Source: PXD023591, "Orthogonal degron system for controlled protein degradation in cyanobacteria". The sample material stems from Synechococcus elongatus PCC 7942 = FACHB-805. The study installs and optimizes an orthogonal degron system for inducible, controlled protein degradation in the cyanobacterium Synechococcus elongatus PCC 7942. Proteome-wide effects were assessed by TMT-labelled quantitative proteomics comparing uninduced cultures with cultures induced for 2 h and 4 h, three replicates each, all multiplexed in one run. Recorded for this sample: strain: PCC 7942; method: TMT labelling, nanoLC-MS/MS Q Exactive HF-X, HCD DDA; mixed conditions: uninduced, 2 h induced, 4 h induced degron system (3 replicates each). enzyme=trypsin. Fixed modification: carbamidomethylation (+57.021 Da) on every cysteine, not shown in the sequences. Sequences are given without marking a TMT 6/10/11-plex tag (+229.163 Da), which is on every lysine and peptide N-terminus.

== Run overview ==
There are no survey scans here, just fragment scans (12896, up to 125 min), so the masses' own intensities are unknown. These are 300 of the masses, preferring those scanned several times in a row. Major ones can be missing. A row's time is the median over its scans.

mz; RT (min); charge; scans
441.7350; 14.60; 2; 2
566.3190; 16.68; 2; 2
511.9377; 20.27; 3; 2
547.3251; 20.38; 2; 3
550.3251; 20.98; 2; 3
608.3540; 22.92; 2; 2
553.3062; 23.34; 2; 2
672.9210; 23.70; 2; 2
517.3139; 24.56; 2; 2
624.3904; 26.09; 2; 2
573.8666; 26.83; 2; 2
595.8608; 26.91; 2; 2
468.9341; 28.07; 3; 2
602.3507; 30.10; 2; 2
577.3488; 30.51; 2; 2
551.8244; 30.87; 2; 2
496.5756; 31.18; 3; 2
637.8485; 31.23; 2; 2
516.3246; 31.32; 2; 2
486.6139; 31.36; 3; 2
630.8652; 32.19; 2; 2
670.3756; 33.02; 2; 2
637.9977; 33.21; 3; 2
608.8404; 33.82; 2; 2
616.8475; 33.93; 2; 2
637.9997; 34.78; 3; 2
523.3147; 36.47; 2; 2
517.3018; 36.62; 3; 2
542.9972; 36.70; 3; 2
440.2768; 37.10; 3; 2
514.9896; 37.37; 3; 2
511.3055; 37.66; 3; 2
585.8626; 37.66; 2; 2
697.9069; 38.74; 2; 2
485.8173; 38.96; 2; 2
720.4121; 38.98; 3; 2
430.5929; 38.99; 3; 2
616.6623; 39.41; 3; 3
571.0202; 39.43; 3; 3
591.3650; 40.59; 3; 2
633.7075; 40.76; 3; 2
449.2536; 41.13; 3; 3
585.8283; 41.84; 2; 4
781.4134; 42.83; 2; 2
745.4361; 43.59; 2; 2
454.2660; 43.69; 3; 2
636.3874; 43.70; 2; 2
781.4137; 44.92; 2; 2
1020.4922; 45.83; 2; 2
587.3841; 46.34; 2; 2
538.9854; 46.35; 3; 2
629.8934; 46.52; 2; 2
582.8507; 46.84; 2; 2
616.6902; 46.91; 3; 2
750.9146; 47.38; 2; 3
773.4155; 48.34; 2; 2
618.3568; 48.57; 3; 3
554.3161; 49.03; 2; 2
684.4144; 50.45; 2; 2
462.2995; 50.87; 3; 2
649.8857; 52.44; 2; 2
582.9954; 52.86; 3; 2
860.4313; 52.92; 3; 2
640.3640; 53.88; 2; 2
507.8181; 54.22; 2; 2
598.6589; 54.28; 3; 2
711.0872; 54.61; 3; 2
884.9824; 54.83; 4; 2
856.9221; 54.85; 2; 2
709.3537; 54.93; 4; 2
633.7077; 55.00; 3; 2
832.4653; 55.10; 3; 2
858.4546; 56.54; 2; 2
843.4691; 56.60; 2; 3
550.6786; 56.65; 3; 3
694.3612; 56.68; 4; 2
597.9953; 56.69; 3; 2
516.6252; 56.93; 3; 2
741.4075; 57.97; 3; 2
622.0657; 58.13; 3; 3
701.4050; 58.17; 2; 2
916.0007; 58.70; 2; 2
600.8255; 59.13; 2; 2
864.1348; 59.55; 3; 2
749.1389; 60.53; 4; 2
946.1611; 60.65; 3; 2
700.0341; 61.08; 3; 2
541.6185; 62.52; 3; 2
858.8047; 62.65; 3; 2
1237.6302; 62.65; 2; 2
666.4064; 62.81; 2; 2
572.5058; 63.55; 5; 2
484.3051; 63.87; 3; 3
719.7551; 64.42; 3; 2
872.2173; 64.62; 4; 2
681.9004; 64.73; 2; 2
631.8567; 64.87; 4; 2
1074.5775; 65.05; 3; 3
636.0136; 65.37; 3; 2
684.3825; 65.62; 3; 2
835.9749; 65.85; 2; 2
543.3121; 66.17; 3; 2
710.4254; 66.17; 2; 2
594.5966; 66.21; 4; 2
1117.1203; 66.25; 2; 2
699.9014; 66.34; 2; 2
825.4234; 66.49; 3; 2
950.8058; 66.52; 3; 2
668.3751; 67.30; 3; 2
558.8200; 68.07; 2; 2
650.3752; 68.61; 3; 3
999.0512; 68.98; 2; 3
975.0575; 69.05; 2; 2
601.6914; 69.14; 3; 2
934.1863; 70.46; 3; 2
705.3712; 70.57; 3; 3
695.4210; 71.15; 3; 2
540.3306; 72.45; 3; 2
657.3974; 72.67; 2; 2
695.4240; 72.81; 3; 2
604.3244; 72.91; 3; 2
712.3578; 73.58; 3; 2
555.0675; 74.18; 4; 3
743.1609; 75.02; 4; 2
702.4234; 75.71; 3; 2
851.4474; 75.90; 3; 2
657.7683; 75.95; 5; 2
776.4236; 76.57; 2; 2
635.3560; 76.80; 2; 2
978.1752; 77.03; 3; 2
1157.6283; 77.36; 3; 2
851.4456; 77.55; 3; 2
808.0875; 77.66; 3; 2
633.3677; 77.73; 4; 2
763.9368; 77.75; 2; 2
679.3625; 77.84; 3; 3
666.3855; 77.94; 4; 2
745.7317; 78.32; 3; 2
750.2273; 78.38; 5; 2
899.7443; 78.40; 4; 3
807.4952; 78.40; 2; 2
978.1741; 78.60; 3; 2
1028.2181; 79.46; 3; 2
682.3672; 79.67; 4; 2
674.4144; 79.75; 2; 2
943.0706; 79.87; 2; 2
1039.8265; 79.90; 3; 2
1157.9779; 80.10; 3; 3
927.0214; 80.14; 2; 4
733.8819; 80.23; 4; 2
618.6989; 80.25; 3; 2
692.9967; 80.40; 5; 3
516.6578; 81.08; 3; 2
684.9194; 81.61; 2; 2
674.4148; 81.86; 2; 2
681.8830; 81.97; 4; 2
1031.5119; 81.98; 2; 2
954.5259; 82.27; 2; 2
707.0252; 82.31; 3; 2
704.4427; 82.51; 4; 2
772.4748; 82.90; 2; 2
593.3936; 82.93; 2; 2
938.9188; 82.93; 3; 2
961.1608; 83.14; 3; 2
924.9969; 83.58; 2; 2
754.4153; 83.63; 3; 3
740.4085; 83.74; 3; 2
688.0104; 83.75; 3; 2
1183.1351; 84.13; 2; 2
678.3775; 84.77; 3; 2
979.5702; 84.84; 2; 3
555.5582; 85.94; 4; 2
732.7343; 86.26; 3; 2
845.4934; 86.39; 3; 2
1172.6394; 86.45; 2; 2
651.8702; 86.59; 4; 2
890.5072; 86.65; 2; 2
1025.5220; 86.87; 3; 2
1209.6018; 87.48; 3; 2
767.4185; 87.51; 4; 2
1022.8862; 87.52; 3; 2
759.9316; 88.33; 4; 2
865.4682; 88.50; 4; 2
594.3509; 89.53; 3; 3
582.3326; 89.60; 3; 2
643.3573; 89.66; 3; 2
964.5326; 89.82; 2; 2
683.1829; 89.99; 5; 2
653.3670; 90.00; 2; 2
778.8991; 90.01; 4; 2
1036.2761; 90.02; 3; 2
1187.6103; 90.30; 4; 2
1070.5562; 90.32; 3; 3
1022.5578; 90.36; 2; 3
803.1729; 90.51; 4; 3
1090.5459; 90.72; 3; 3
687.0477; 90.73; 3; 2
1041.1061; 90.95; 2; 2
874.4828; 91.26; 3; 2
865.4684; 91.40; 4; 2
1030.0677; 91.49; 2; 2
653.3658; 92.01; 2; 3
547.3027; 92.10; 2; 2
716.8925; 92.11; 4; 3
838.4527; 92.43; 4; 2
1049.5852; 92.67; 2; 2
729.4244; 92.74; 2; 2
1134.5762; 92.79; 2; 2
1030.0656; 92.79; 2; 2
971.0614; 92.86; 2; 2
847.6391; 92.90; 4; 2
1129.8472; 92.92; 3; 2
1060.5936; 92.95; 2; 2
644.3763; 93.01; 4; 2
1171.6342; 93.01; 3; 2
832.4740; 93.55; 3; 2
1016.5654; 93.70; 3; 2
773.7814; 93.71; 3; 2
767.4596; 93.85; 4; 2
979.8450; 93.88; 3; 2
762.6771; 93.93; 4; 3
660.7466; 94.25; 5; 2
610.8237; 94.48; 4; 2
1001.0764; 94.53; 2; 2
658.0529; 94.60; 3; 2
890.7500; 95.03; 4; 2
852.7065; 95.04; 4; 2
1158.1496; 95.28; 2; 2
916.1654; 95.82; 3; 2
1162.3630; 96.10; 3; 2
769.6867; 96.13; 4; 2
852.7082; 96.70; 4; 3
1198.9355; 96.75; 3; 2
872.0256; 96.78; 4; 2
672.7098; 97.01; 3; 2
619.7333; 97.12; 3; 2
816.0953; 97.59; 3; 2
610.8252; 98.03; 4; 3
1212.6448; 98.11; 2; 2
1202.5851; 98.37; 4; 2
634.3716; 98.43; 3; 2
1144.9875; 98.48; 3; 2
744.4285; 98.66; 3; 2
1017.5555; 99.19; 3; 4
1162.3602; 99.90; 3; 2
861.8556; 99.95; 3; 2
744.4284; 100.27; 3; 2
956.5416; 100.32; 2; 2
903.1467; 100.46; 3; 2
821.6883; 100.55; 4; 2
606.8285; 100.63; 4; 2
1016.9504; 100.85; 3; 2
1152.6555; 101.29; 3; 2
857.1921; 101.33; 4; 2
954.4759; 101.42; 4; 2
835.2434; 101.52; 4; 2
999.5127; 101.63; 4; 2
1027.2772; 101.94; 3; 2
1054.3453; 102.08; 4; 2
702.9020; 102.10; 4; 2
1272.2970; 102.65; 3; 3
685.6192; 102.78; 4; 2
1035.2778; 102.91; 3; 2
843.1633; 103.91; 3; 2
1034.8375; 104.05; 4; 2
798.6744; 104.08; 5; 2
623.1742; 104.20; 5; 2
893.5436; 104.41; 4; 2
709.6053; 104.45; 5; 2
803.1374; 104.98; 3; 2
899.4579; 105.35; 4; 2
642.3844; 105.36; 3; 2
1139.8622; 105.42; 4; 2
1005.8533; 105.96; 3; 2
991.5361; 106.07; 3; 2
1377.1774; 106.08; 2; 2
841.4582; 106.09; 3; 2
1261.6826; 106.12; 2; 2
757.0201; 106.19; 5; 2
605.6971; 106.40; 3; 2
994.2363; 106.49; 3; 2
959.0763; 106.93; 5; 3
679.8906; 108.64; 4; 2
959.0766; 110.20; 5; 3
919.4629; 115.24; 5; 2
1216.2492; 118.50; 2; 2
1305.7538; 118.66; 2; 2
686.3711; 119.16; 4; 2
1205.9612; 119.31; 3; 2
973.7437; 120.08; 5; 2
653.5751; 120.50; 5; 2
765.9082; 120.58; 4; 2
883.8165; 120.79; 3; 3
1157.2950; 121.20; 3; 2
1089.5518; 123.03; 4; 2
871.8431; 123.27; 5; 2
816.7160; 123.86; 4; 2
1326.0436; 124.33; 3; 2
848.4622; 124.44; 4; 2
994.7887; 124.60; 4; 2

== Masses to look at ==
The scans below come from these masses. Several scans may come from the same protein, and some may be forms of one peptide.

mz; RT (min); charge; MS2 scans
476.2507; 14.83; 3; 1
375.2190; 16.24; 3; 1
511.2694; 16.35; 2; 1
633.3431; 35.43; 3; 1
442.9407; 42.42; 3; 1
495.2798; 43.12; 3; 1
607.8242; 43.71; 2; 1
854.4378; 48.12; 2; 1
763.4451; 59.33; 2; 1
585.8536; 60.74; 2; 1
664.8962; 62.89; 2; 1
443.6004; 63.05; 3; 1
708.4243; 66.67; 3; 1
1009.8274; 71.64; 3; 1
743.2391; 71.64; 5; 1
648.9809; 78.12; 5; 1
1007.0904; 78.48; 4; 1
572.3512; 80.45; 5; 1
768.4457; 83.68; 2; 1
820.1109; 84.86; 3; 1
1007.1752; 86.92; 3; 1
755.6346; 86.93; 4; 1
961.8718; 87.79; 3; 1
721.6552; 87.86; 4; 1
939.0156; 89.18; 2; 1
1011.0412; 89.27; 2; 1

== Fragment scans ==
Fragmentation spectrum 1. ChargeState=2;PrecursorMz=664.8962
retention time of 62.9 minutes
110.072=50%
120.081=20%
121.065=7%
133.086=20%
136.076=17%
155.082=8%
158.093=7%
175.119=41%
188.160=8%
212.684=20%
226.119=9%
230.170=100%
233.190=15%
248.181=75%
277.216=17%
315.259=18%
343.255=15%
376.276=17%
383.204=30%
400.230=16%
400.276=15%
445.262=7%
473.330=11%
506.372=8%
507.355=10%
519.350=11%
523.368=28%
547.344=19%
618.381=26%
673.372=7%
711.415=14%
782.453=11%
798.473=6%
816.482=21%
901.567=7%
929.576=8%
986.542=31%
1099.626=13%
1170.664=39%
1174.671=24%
Top hit: LGFAPTIPGAR [confident]
Fragment assignments:
  120.08 F immonium
  158.09 y1-NH3
  175.12 y1
  226.12 PGA internal
  230.17 whole tag
  315.26 a1
  343.26 b1
  383.20 y4-NH3
  400.23 y4
  400.28 b2
  519.35 a3
  547.34 b3
  618.38 b4
  711.42 y7
  782.45 y8
  798.47 b6-H2O
  816.48 b6
  986.54 y10

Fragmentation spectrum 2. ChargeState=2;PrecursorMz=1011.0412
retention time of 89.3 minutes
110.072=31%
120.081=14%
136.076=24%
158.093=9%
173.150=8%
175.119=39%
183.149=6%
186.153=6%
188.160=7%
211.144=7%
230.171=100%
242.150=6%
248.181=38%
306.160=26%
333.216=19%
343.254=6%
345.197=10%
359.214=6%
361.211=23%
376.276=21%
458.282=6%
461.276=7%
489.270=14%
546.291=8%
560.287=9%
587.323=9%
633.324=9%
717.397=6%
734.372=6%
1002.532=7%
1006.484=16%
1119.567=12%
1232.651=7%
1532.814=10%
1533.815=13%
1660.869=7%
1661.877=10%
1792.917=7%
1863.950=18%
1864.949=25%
Top hit: MQGSTGTNLLQLLEMR [confident]
Fragment assignments:
  158.09 y1-NH3
  175.12 y1
  230.17 whole tag
  306.16 y2
  333.22 a1
  361.21 b1
  461.28 a2
  489.27 b2
  546.29 b3
  633.32 b4
  734.37 b5
  1002.53 prec-NH3^2
  1006.48 b8
  1119.57 b9
  1232.65 b10
  1532.81 y14
  1533.82 y14 iso1
  1660.87 y15
  1661.88 y15 iso1

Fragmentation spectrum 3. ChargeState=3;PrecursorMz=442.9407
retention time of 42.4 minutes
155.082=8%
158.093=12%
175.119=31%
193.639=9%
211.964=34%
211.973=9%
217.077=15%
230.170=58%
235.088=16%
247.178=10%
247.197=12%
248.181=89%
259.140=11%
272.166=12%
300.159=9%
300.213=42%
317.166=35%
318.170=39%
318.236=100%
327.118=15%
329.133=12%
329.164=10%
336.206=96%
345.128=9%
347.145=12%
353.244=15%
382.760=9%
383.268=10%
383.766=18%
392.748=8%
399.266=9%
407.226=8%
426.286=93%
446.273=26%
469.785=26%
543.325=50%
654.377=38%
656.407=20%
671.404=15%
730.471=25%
Top hit: RLGDLPGLTR [confident]
Fragment assignments:
  158.09 y1-NH3
  175.12 y1
  193.64 b1^2
  230.17 whole tag
  259.14 y2-NH3
  272.17 y5^2
  336.21 b4^2
  392.75 b5^2
  446.27 y4
  469.79 b7^2
  543.33 y5
  654.38 b4-NH3
  656.41 y6
  671.40 b4

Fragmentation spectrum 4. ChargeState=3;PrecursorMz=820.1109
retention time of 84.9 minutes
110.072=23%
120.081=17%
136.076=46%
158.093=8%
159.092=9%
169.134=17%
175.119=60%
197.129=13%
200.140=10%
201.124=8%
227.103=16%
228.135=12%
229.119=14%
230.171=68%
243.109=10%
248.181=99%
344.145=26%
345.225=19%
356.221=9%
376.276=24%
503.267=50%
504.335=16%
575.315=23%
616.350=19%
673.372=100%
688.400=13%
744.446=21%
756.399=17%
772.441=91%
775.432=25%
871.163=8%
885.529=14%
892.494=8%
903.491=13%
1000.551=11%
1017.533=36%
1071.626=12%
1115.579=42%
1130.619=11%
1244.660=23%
Top hit: SADLGVLDDVNLNQSITEAVR [confident]
Fragment assignments:
  158.09 y1-NH3
  175.12 y1
  200.14 NL-CO internal
  201.12 SI internal
  228.14 NL internal
  229.12 DL internal
  230.17 whole tag
  243.11 NQ internal
  344.15 LDD internal
  345.23 y3
  503.27 b3
  575.32 y5
  616.35 b4
  673.37 b5
  688.40 y6
  744.45 a6
  772.44 b6
  775.43 y7
  885.53 b7
  903.49 y8
  1000.55 b8
  1017.53 y9
  1115.58 b9
  1130.62 y10
  1244.66 y11

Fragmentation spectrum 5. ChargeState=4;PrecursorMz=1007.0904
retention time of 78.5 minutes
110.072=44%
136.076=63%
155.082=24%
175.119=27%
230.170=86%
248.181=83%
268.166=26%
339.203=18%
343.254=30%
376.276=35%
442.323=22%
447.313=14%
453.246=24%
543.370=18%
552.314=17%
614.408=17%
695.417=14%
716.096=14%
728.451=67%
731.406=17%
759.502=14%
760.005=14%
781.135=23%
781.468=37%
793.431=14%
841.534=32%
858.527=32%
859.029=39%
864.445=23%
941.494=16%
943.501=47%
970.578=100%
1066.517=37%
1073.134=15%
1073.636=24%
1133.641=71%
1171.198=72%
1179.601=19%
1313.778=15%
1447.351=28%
Top hit: LVTANLEYPGLANVPVHLDFDKNKLEAK [fairly confident]
Fragment assignments:
  110.07 H immonium
  136.08 Y immonium
  155.08 PG internal
  230.17 whole tag
  268.17 PGL internal
  339.20 PGLA internal
  343.25 b1
  376.28 y1
  442.32 b2
  447.31 y2
  453.25 PGLAN internal
  543.37 b3
  552.31 PGLANV internal
  614.41 b4
  728.45 b5
  759.50 y7^2
  760.01 y7^2 iso1
  781.14 y14^3
  781.47 y14^3 iso1
  841.53 b6
  970.58 b7
  1073.13 y12^2
  1073.64 y12^2 iso1
  1133.64 b8
  1171.20 y14^2

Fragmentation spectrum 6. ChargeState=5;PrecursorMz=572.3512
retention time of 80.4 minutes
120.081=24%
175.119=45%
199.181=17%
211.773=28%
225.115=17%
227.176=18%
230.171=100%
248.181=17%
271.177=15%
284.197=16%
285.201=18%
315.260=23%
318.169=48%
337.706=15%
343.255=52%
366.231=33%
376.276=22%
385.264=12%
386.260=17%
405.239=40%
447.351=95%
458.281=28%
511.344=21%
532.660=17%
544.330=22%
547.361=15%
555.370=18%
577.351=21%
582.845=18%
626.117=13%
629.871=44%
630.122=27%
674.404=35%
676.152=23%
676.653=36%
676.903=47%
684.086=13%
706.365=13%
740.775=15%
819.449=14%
Top hit: LSGGKPTAPLLLYVGRLSAEK [tentative]
Fragment assignments:
  230.17 whole tag
  315.26 a1
  343.26 b1
  376.28 y1
  458.28 y6-NH3^2
  544.33 b4
  577.35 b8-NH3^2
  674.40 y10-NH3^2

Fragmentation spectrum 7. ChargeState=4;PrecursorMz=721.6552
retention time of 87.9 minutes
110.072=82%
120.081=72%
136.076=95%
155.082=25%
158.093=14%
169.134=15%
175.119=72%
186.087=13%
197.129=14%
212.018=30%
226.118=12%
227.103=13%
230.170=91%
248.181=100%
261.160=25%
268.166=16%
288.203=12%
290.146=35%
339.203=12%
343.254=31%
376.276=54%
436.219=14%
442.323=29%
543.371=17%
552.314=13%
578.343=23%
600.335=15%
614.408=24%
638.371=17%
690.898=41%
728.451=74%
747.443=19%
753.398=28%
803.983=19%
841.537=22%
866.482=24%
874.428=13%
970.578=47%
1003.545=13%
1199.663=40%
Relative to scan 5, the neutral mass is about 1141.74 Da lighter. The peaks in common include scan 5's b1, b2, b3, b4, b5, b6, b7 and y1. Moved by the same mass, divided by the ion's charge: scan 5's y14^2 to 600.34 (y8^2 here).
Top hit: LVTANLEYPGLANVPVHLDFDK [confident]
Fragment assignments:
  110.07 H immonium
  120.08 F immonium
  136.08 Y immonium
  155.08 PG internal
  158.09 AN-CO internal
  169.13 VP-CO internal
  186.09 AN internal
  197.13 VP internal
  230.17 whole tag
  268.17 PGL internal
  339.20 PGLA internal
  343.25 b1
  376.28 y1
  442.32 b2
  543.37 b3
  552.31 PGLANV internal
  600.34 y8^2
  614.41 b4
  638.37 y3
  728.45 b5
  753.40 y4
  841.54 b6
  866.48 y5
  970.58 b7
  1003.55 y6
  1199.66 y8

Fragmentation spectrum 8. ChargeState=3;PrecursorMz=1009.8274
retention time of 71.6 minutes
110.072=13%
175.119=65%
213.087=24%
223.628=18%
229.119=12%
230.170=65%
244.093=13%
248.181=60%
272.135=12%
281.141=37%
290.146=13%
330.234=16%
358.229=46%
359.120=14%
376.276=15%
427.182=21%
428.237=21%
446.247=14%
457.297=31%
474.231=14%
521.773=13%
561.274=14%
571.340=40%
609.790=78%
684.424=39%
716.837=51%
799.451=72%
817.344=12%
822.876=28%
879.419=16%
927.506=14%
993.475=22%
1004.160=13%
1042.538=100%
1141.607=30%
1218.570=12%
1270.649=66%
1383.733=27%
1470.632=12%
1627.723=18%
Top hit: QVNLDQDVELPDVDAAELSADDRDR [confident]
Fragment assignments:
  175.12 y1
  213.09 PD internal
  223.63 y3^2
  229.12 LD internal
  230.17 whole tag
  244.09 DQ internal
  272.14 y2-H2O
  281.14 y4^2
  290.15 y2
  330.23 a1
  358.23 b1
  359.12 DQD internal
  427.18 PDVD internal
  428.24 y3-H2O
  446.25 y3
  457.30 b2
  474.23 y8^2
  561.27 y4
  571.34 b3
  609.79 y11^2
  684.42 b4
  716.84 y13^2
  799.45 b5
  817.34 y7-NH3
  822.88 y15^2
  879.42 y16^2
  927.51 b6
  993.48 y18^2
  1004.16 prec-NH3^3
  1042.54 b7
  1141.61 b8
  1218.57 y11
  1270.65 b9
  1383.73 b10
  1627.72 y15-NH3

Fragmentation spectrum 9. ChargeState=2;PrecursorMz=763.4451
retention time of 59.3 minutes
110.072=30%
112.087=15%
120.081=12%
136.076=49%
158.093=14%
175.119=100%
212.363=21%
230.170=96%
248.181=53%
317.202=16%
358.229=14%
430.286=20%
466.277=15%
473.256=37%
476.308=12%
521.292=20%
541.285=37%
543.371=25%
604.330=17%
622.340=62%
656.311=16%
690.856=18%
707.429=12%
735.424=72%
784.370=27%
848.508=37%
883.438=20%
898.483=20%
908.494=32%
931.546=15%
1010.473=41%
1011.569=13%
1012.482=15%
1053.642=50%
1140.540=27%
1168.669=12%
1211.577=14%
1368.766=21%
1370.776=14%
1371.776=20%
Top hit: QDGPTIGLVLQR [fairly confident]
Fragment assignments:
  112.09 R-NH3 immonium
  158.09 y1-NH3
  175.12 y1
  230.17 whole tag
  358.23 b1
  473.26 b2
  898.48 b7
  1011.57 b8
  1053.64 y10
  1168.67 y11
Likely co-fragmented peptide: YQTLLTEAGAEVQDTQHR/3 at m/z 763.73, with b2 521.29, y4 541.29, b3 622.34, y5 656.31, b4 735.42, y6 784.37, b5 848.51, y7 883.44, y8 1012.48, y10 1140.54, y11 1211.58

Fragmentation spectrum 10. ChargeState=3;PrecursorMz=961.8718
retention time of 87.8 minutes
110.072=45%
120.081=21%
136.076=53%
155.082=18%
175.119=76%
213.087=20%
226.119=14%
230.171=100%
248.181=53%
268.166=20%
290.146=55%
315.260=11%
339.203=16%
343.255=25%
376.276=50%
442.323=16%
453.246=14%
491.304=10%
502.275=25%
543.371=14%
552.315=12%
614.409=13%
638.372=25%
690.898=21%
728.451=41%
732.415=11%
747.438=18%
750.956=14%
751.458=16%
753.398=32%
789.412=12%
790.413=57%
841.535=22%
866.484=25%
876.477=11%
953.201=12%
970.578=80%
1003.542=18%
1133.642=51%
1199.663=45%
Same neutral mass as scan 7, at another charge and at about the same time. Shared peaks include scan 7's b6, b7, y1, y3, y4, y5, y6 and y8.
Top hit: LVTANLEYPGLANVPVHLDFDK [confident]
Fragment assignments:
  110.07 H immonium
  120.08 F immonium
  136.08 Y immonium
  155.08 PG internal
  230.17 whole tag
  268.17 PGL internal
  315.26 a1
  339.20 PGLA internal
  343.26 b1
  376.28 y1
  442.32 b2
  453.25 PGLAN internal
  491.30 y2
  502.28 y6^2
  543.37 b3
  552.32 PGLANV internal
  614.41 b4
  638.37 y3
  728.45 b5
  753.40 y4
  841.54 b6
  866.48 y5
  970.58 b7
  1003.54 y6
  1133.64 b8
  1199.66 y8

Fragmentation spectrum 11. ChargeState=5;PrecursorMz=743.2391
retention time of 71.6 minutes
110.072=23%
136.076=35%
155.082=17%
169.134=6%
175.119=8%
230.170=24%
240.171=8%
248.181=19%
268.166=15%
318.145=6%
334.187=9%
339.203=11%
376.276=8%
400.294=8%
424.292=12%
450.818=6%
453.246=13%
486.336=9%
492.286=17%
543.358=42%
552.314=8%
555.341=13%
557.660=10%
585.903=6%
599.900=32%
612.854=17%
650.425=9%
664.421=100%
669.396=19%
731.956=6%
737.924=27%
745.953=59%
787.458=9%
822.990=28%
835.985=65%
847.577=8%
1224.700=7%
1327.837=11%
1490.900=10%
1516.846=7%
Top hit: KLVTANLEYPGLANVPVHLDFDKNK [confident]
Fragment assignments:
  110.07 H immonium
  136.08 Y immonium
  155.08 PG internal
  230.17 whole tag
  268.17 PGL internal
  318.15 YPG internal
  334.19 PVH internal
  339.20 PGLA internal
  376.28 y1
  400.29 b3^2
  424.29 y3^2
  450.82 b4^2
  453.25 PGLAN internal
  486.34 b5^2
  492.29 y8^3
  543.36 b6^2
  552.31 PGLANV internal
  555.34 y5^2
  557.66 y10^3
  599.90 b7^2
  612.85 y6^2
  664.42 b8^2
  669.40 y7^2
  737.92 y8^2
  745.95 b9^2
  787.46 y9^2
  822.99 b11^2
  835.99 y10^2
  847.58 y3
  1224.70 y6
  1327.84 b8
  1490.90 b9

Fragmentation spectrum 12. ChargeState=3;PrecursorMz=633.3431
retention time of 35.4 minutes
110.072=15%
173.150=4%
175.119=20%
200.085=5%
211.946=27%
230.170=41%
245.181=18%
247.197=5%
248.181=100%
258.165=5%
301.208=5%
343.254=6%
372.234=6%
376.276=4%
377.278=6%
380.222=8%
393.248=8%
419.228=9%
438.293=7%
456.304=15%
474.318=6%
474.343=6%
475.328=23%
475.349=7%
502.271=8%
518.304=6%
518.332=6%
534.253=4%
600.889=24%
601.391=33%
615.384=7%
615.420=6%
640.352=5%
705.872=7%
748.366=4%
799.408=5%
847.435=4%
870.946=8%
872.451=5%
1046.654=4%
Top hit: AHTLQDRVEMIAER [confident]
Fragment assignments:
  110.07 H immonium
  175.12 y1
  230.17 whole tag
  301.21 b1
  502.27 y8^2
  640.35 b9^2
  705.87 b10^2
  748.37 y6
  799.41 y13^2
  847.44 y7

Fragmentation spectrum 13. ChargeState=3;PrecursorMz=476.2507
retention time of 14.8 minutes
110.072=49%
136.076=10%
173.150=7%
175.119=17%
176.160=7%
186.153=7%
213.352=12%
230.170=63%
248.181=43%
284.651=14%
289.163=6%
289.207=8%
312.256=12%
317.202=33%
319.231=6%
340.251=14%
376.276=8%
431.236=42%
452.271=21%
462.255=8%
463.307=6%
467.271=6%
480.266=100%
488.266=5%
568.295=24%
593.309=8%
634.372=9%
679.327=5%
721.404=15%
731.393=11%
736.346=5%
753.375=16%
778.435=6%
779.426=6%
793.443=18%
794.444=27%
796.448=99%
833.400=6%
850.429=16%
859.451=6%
Top hit: SYPPGQHGQAR [confident]
Fragment assignments:
  110.07 H immonium
  136.08 Y immonium
  175.12 y1
  230.17 whole tag
  284.65 y5^2
  289.21 a1
  317.20 b1
  431.24 y4
  452.27 a2
  462.26 b2-H2O
  480.27 b2
  568.30 y5
  679.33 y6-NH3
  731.39 b5
  736.35 y7-NH3
  753.38 y7
  833.40 y8-NH3
  850.43 y8
  859.45 b6

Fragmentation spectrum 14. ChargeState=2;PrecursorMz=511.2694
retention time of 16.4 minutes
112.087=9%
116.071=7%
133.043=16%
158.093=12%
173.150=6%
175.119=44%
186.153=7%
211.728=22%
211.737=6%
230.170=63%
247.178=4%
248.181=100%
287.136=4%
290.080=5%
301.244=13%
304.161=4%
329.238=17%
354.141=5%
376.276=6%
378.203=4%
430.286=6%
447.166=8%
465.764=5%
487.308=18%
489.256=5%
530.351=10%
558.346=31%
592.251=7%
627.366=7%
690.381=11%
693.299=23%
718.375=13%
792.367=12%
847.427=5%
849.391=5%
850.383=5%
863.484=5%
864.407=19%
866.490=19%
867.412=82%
Top hit: VTGACER [confident]
Fragment assignments:
  112.09 R-NH3 immonium
  133.04 C(cam) immonium
  158.09 y1-NH3
  175.12 y1
  230.17 whole tag
  287.14 y2-NH3
  301.24 a1
  304.16 y2
  329.24 b1
  430.29 b2
  447.17 y3-NH3
  487.31 b3
  530.35 a4
  558.35 b4
  592.25 y5
  690.38 a5
  693.30 y6
  718.38 b5

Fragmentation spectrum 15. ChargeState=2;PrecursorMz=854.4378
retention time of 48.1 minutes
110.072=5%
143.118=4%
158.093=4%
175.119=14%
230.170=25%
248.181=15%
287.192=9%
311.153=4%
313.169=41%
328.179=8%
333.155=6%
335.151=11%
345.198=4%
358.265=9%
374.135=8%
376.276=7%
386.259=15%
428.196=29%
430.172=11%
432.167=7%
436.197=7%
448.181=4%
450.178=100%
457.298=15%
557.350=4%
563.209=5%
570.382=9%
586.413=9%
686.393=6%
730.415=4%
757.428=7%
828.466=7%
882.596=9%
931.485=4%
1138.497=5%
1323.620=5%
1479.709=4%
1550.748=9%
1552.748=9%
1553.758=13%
Top hit: GVAICNSIVETCR [confident]
Fragment assignments:
  158.09 y1-NH3
  175.12 y1
  230.17 whole tag
  287.19 b1
  335.15 y2
  358.27 a2
  386.26 b2
  436.20 y3
  457.30 b3
  570.38 b4
  730.42 b5
  931.49 b7
  1138.50 y9

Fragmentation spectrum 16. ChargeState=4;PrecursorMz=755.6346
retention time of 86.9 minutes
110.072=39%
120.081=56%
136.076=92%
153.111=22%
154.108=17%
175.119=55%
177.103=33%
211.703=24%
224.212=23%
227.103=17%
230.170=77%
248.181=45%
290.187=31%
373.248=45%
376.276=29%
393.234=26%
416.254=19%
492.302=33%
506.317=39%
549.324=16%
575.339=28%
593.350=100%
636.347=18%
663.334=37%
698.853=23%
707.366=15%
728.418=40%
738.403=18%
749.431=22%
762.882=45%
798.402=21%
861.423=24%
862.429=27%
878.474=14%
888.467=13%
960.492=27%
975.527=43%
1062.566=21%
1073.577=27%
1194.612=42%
Top hit: ELMEEVIHDAQAQYASPELNIAYR [confident]
Fragment assignments:
  110.07 H immonium
  136.08 Y immonium
  175.12 y1
  227.10 PE internal
  230.17 whole tag
  575.34 a3
  636.35 y5
  663.33 b9^2
  698.85 b10^2
  749.43 y6
  762.88 b11^2
  798.40 b12^2
  861.42 b5
  862.43 b13^2
  878.47 y7
  960.49 b6
  975.53 y8
  1062.57 y9
  1073.58 b7

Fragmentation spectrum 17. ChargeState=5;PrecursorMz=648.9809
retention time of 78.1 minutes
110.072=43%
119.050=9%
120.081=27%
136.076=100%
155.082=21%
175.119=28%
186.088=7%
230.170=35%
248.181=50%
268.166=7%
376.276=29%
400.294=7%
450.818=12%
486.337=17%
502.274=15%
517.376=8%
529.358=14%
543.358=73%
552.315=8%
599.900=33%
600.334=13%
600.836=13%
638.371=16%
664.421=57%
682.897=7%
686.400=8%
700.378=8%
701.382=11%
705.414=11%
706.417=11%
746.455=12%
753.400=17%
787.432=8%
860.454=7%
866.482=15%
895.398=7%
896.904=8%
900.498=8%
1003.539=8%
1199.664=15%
Against scan 10, this peptide measures about 357.27 Da heavier. Shared peaks include scan 10's y1, y3, y4, y5, y6, y6^2 and y8.
Top hit: KLVTANLEYPGLANVPVHLDFDK [confident]
Fragment assignments:
  110.07 H immonium
  120.08 F immonium
  136.08 Y immonium
  155.08 PG internal
  186.09 AN internal
  230.17 whole tag
  268.17 PGL internal
  376.28 y1
  400.29 b3^2
  450.82 b4^2
  486.34 b5^2
  502.27 y6^2
  543.36 b6^2
  552.32 PGLANV internal
  599.90 b7^2
  600.33 y8^2
  600.84 y8^2 iso1
  638.37 y3
  664.42 b8^2
  753.40 y4
  866.48 y5
  1003.54 y6
  1199.66 y8

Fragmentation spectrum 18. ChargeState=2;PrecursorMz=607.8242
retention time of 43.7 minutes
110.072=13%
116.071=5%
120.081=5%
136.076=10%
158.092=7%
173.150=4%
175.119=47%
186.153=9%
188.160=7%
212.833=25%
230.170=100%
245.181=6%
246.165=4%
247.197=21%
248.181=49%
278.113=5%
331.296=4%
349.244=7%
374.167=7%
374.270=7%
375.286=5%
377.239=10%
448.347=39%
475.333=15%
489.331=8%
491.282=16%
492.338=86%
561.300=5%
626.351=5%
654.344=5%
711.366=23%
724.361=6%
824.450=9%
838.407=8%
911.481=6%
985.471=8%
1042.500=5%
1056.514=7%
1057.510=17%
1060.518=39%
Top hit: FNYGLSER [confident]
Fragment assignments:
  120.08 F immonium
  136.08 Y immonium
  158.09 y1-NH3
  175.12 y1
  230.17 whole tag
  349.24 a1
  374.17 y3-NH3
  377.24 b1
  491.28 b2
  561.30 y5
  626.35 a3
  654.34 b3
  711.37 b4
  724.36 y6
  824.45 b5
  838.41 y7
  911.48 b6

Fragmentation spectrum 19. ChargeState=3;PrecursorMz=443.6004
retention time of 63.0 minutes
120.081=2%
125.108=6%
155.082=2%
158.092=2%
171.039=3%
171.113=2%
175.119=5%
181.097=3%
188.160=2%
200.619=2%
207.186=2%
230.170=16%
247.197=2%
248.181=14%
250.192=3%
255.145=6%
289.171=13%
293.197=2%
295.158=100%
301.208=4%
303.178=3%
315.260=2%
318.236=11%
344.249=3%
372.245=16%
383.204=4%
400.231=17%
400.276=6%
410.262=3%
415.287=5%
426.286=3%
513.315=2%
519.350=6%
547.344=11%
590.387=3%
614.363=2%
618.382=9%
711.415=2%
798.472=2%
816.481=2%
The same neutral mass as scan 1, at another charge and at about the same time. Recurring here: that scan's b2, b3, b4, b6, y1, y4 and y7.
Top hit: LGFAPTIPGAR [confident]
Fragment assignments:
  120.08 F immonium
  158.09 y1-NH3
  175.12 y1
  200.62 y4^2
  230.17 whole tag
  303.18 y3
  315.26 a1
  383.20 y4-NH3
  400.23 y4
  400.28 b2
  513.32 y5
  519.35 a3
  547.34 b3
  590.39 a4
  614.36 y6
  618.38 b4
  711.42 y7
  798.47 b6-H2O
  816.48 b6

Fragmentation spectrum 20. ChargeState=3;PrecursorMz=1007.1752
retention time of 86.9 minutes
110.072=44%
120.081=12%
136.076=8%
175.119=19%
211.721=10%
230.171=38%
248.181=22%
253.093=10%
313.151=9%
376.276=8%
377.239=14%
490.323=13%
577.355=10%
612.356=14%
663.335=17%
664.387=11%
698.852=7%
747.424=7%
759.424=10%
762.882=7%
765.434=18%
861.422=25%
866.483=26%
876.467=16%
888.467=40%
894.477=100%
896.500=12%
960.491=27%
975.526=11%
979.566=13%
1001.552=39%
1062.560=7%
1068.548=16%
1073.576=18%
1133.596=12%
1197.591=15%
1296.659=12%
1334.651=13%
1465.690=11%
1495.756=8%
Same neutral mass as scan 16, at another charge and at about the same time. The peaks in common include that scan's b6, b7, b9^2, b10^2, b11^2, y1, y8 and y9.
Top hit: ELMEEVIHDAQAQYASPELNIAYR [fairly confident]
Fragment assignments:
  110.07 H immonium
  136.08 Y immonium
  175.12 y1
  230.17 whole tag
  663.34 b9^2
  698.85 b10^2
  762.88 b11^2
  861.42 b5
  960.49 b6
  975.53 y8
  1062.56 y9
  1073.58 b7
  1133.60 y10
  1296.66 y11
  1495.76 y13

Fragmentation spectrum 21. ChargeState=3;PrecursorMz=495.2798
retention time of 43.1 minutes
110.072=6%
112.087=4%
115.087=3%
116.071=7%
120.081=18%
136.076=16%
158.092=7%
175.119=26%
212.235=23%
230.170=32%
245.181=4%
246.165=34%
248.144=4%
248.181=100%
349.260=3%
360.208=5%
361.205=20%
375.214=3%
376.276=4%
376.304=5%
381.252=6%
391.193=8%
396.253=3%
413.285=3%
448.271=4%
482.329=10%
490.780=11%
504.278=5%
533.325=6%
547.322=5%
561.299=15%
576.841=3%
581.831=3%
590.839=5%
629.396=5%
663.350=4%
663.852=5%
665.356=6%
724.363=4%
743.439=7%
Against scan 18, the neutral mass is about 269.18 Da heavier. The peaks in common include scan 18's y1, y5 and y6.
Top hit: LRFNYGLSER [confident]
Fragment assignments:
  112.09 R-NH3 immonium
  120.08 F immonium
  136.08 Y immonium
  158.09 y1-NH3
  175.12 y1
  230.17 whole tag
  391.19 y3
  482.33 b2-NH3
  490.78 b6^2
  504.28 y4
  547.32 b7^2
  561.30 y5
  581.83 b8-H2O^2
  590.84 b8^2
  629.40 b3-NH3
  724.36 y6
  743.44 b4-NH3

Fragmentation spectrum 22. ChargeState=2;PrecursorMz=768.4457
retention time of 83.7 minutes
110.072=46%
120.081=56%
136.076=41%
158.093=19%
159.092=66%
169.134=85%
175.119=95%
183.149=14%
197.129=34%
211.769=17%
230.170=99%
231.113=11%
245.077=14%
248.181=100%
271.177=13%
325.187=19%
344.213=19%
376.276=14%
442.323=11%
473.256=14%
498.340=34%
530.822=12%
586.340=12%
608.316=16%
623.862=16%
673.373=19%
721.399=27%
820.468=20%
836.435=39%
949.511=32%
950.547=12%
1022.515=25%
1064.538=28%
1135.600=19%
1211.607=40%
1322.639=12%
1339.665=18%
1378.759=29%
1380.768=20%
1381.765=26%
Top hit: NLESYWLIIR [confident]
Fragment assignments:
  136.08 Y immonium
  158.09 y1-NH3
  159.09 W immonium
  175.12 y1
  230.17 whole tag
  271.18 y2-NH3
  344.21 b1
  586.34 b3
  673.37 b4
  836.44 b5
  950.55 y7
  1022.52 b6
  1135.60 b7

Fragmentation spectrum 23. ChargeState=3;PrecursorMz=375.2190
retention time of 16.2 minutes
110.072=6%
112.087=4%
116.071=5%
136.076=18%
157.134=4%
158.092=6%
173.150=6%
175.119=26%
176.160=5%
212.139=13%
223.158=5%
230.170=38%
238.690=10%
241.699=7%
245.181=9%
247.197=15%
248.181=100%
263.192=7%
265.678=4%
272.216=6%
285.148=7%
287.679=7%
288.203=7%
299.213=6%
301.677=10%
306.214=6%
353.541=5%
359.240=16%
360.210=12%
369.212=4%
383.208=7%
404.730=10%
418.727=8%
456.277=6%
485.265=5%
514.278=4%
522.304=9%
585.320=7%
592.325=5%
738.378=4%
Top hit: RSEYAIR [confident]
Fragment assignments:
  112.09 R-NH3 immonium
  136.08 Y immonium
  158.09 y1-NH3
  175.12 y1
  230.17 whole tag
  288.20 y2
  301.68 b3^2
  359.24 y3
  369.21 prec-H2O^3
  383.21 b4^2
  418.73 b5^2
  456.28 b2-NH3
  522.30 y4
  585.32 b3-NH3
  738.38 y6

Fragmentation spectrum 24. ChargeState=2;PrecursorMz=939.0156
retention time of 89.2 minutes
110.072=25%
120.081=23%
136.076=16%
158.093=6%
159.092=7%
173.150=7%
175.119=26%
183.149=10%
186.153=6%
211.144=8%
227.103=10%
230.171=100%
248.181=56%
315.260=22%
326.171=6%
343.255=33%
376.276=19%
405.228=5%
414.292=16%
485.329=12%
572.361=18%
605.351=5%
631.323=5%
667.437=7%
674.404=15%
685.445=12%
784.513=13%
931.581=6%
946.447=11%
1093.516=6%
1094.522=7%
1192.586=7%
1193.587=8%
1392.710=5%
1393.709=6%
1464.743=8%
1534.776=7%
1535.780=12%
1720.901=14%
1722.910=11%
Top hit: LAASIVFPSMPEVMR [confident]
Fragment assignments:
  120.08 F immonium
  158.09 y1-NH3
  175.12 y1
  227.10 PE internal
  230.17 whole tag
  315.26 a1
  326.17 PEV internal
  343.26 b1
  405.23 y3
  414.29 b2
  485.33 b3
  572.36 b4
  631.32 y5
  667.44 b5-H2O
  685.45 b5
  784.51 b6
  931.58 b7
  946.45 y8
  1093.52 y9
  1094.52 y9 iso1
  1192.59 y10
  1193.59 y10 iso1
  1392.71 y12
  1393.71 y12 iso1
  1534.78 y14
  1535.78 y14 iso1

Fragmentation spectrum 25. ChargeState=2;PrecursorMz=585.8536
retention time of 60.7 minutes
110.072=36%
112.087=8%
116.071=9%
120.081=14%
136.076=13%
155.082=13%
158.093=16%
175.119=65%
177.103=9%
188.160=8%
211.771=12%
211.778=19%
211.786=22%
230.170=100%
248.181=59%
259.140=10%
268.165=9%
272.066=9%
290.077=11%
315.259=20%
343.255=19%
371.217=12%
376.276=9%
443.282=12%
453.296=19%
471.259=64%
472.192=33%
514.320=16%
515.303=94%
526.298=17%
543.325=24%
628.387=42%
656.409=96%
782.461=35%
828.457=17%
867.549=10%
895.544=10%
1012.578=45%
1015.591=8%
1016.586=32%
Against scan 3, the neutral mass is about 156.11 Da lighter. Recurring here: scan 3's y1, y5 and y6. Moved by the same mass: scan 3's b4 to 515.30 (b3 here).
Top hit: LGDLPGLTR [confident]
Fragment assignments:
  112.09 R-NH3 immonium
  155.08 PG internal
  158.09 y1-NH3
  175.12 y1
  230.17 whole tag
  259.14 y2-NH3
  268.17 LPG internal
  315.26 a1
  343.26 b1
  515.30 b3
  526.30 y5-NH3
  543.33 y5
  628.39 b4
  656.41 y6
  782.46 b6
  828.46 y8
  867.55 a7
  895.54 b7

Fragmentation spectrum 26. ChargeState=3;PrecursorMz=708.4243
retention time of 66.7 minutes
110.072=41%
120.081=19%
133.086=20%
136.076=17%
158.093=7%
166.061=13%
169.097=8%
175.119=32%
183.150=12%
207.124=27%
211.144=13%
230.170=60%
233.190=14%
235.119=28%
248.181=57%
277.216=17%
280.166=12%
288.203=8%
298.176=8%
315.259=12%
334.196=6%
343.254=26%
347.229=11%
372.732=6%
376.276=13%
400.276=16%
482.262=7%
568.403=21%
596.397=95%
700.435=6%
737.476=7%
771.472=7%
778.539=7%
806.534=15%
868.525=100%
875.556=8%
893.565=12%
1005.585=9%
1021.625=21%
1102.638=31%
Top hit: LGPVPLSQPHPALAEVLR [confident]
Fragment assignments:
  110.07 H immonium
  158.09 y1-NH3
  169.10 PA internal
  175.12 y1
  183.15 PL-CO internal
  207.12 PH-CO internal
  211.14 PL internal
  230.17 whole tag
  235.12 PH internal
  280.17 PLS-H2O internal
  288.20 y2
  298.18 PLS internal
  315.26 a1
  343.25 b1
  400.28 b2
  482.26 PALAE internal
  568.40 a4
  596.40 b4
  700.44 y6
  771.47 y7
  778.54 a6
  806.53 b6
  868.53 y8
  875.56 b7-H2O
  893.57 b7
  1005.59 y9
  1021.63 b8
  1102.64 y10

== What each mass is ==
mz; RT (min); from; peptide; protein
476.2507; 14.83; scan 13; SYPPGQHGQAR; rpsD
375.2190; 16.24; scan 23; RSEYAIR; rpsD
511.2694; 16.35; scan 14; VTGACER; rpsD
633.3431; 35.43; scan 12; AHTLQDRVEMIAER; magnesium chelatase (Q31LA2)
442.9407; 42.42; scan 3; RLGDLPGLTR; rpsD
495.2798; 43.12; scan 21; LRFNYGLSER; rpsD
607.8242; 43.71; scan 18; FNYGLSER; rpsD
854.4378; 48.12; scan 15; GVAICNSIVETCR; magnesium chelatase (Q31LA2)
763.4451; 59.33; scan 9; QDGPTIGLVLQR; magnesium chelatase (Q31LA2)
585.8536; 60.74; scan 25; LGDLPGLTR; rpsD
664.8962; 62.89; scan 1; LGFAPTIPGAR; rpsD
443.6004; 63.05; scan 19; LGFAPTIPGAR; rpsD
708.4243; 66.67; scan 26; LGPVPLSQPHPALAEVLR; peptidylprolyl isomerase (Q31LY3)
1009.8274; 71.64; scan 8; QVNLDQDVELPDVDAAELSADDRDR; magnesium chelatase (Q31LA2)
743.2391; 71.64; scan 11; KLVTANLEYPGLANVPVHLDFDKNK; rpsD
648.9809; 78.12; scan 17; KLVTANLEYPGLANVPVHLDFDK; rpsD
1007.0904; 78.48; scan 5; LVTANLEYPGLANVPVHLDFDKNKLEAK; rpsD
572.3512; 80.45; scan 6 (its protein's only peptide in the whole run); LSGGKPTAPLLLYVGRLSAEK (only a guess); sqdX, if the peptide is right (rests on one peptide)
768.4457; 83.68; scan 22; NLESYWLIIR; peptidylprolyl isomerase (Q31LY3)
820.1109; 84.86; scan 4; SADLGVLDDVNLNQSITEAVR; magnesium chelatase (Q31LA2)
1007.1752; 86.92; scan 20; ELMEEVIHDAQAQYASPELNIAYR; magnesium chelatase (Q31LA2)
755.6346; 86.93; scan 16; ELMEEVIHDAQAQYASPELNIAYR; magnesium chelatase (Q31LA2)
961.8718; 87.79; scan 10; LVTANLEYPGLANVPVHLDFDK; rpsD
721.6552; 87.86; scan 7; LVTANLEYPGLANVPVHLDFDK; rpsD
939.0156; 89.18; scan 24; LAASIVFPSMPEVMR; magnesium chelatase (Q31LA2)
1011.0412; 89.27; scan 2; MQGSTGTNLLQLLEMR; rpsD

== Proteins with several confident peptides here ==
- Scans 1, 2, 3, 5, 7, 10, 11, 13, 14, 17, 18, 19, 21, 23 and 25: 13 peptides of Small ribosomal subunit protein uS4 (rpsD, Q31N52). These scans cover residues 14-23, 29-39, 42-48, 55-64, 76-91, 99-109 and 147-182 of its 202 residues.
- Scans 4, 8, 9, 12, 15, 16, 20 and 24: 7 peptides of magnesium chelatase (Synpcc7942_2137, Q31LA2). These scans cover residues 131-145, 285-296, 438-451, 517-540, 722-759 and 830-850 of its 1351 residues.
- Scans 22 and 26: 2 peptides of peptidylprolyl isomerase (Synpcc7942_1906, Q31LY3). These scans cover residues 171-188 and 200-209 of its 246 residues.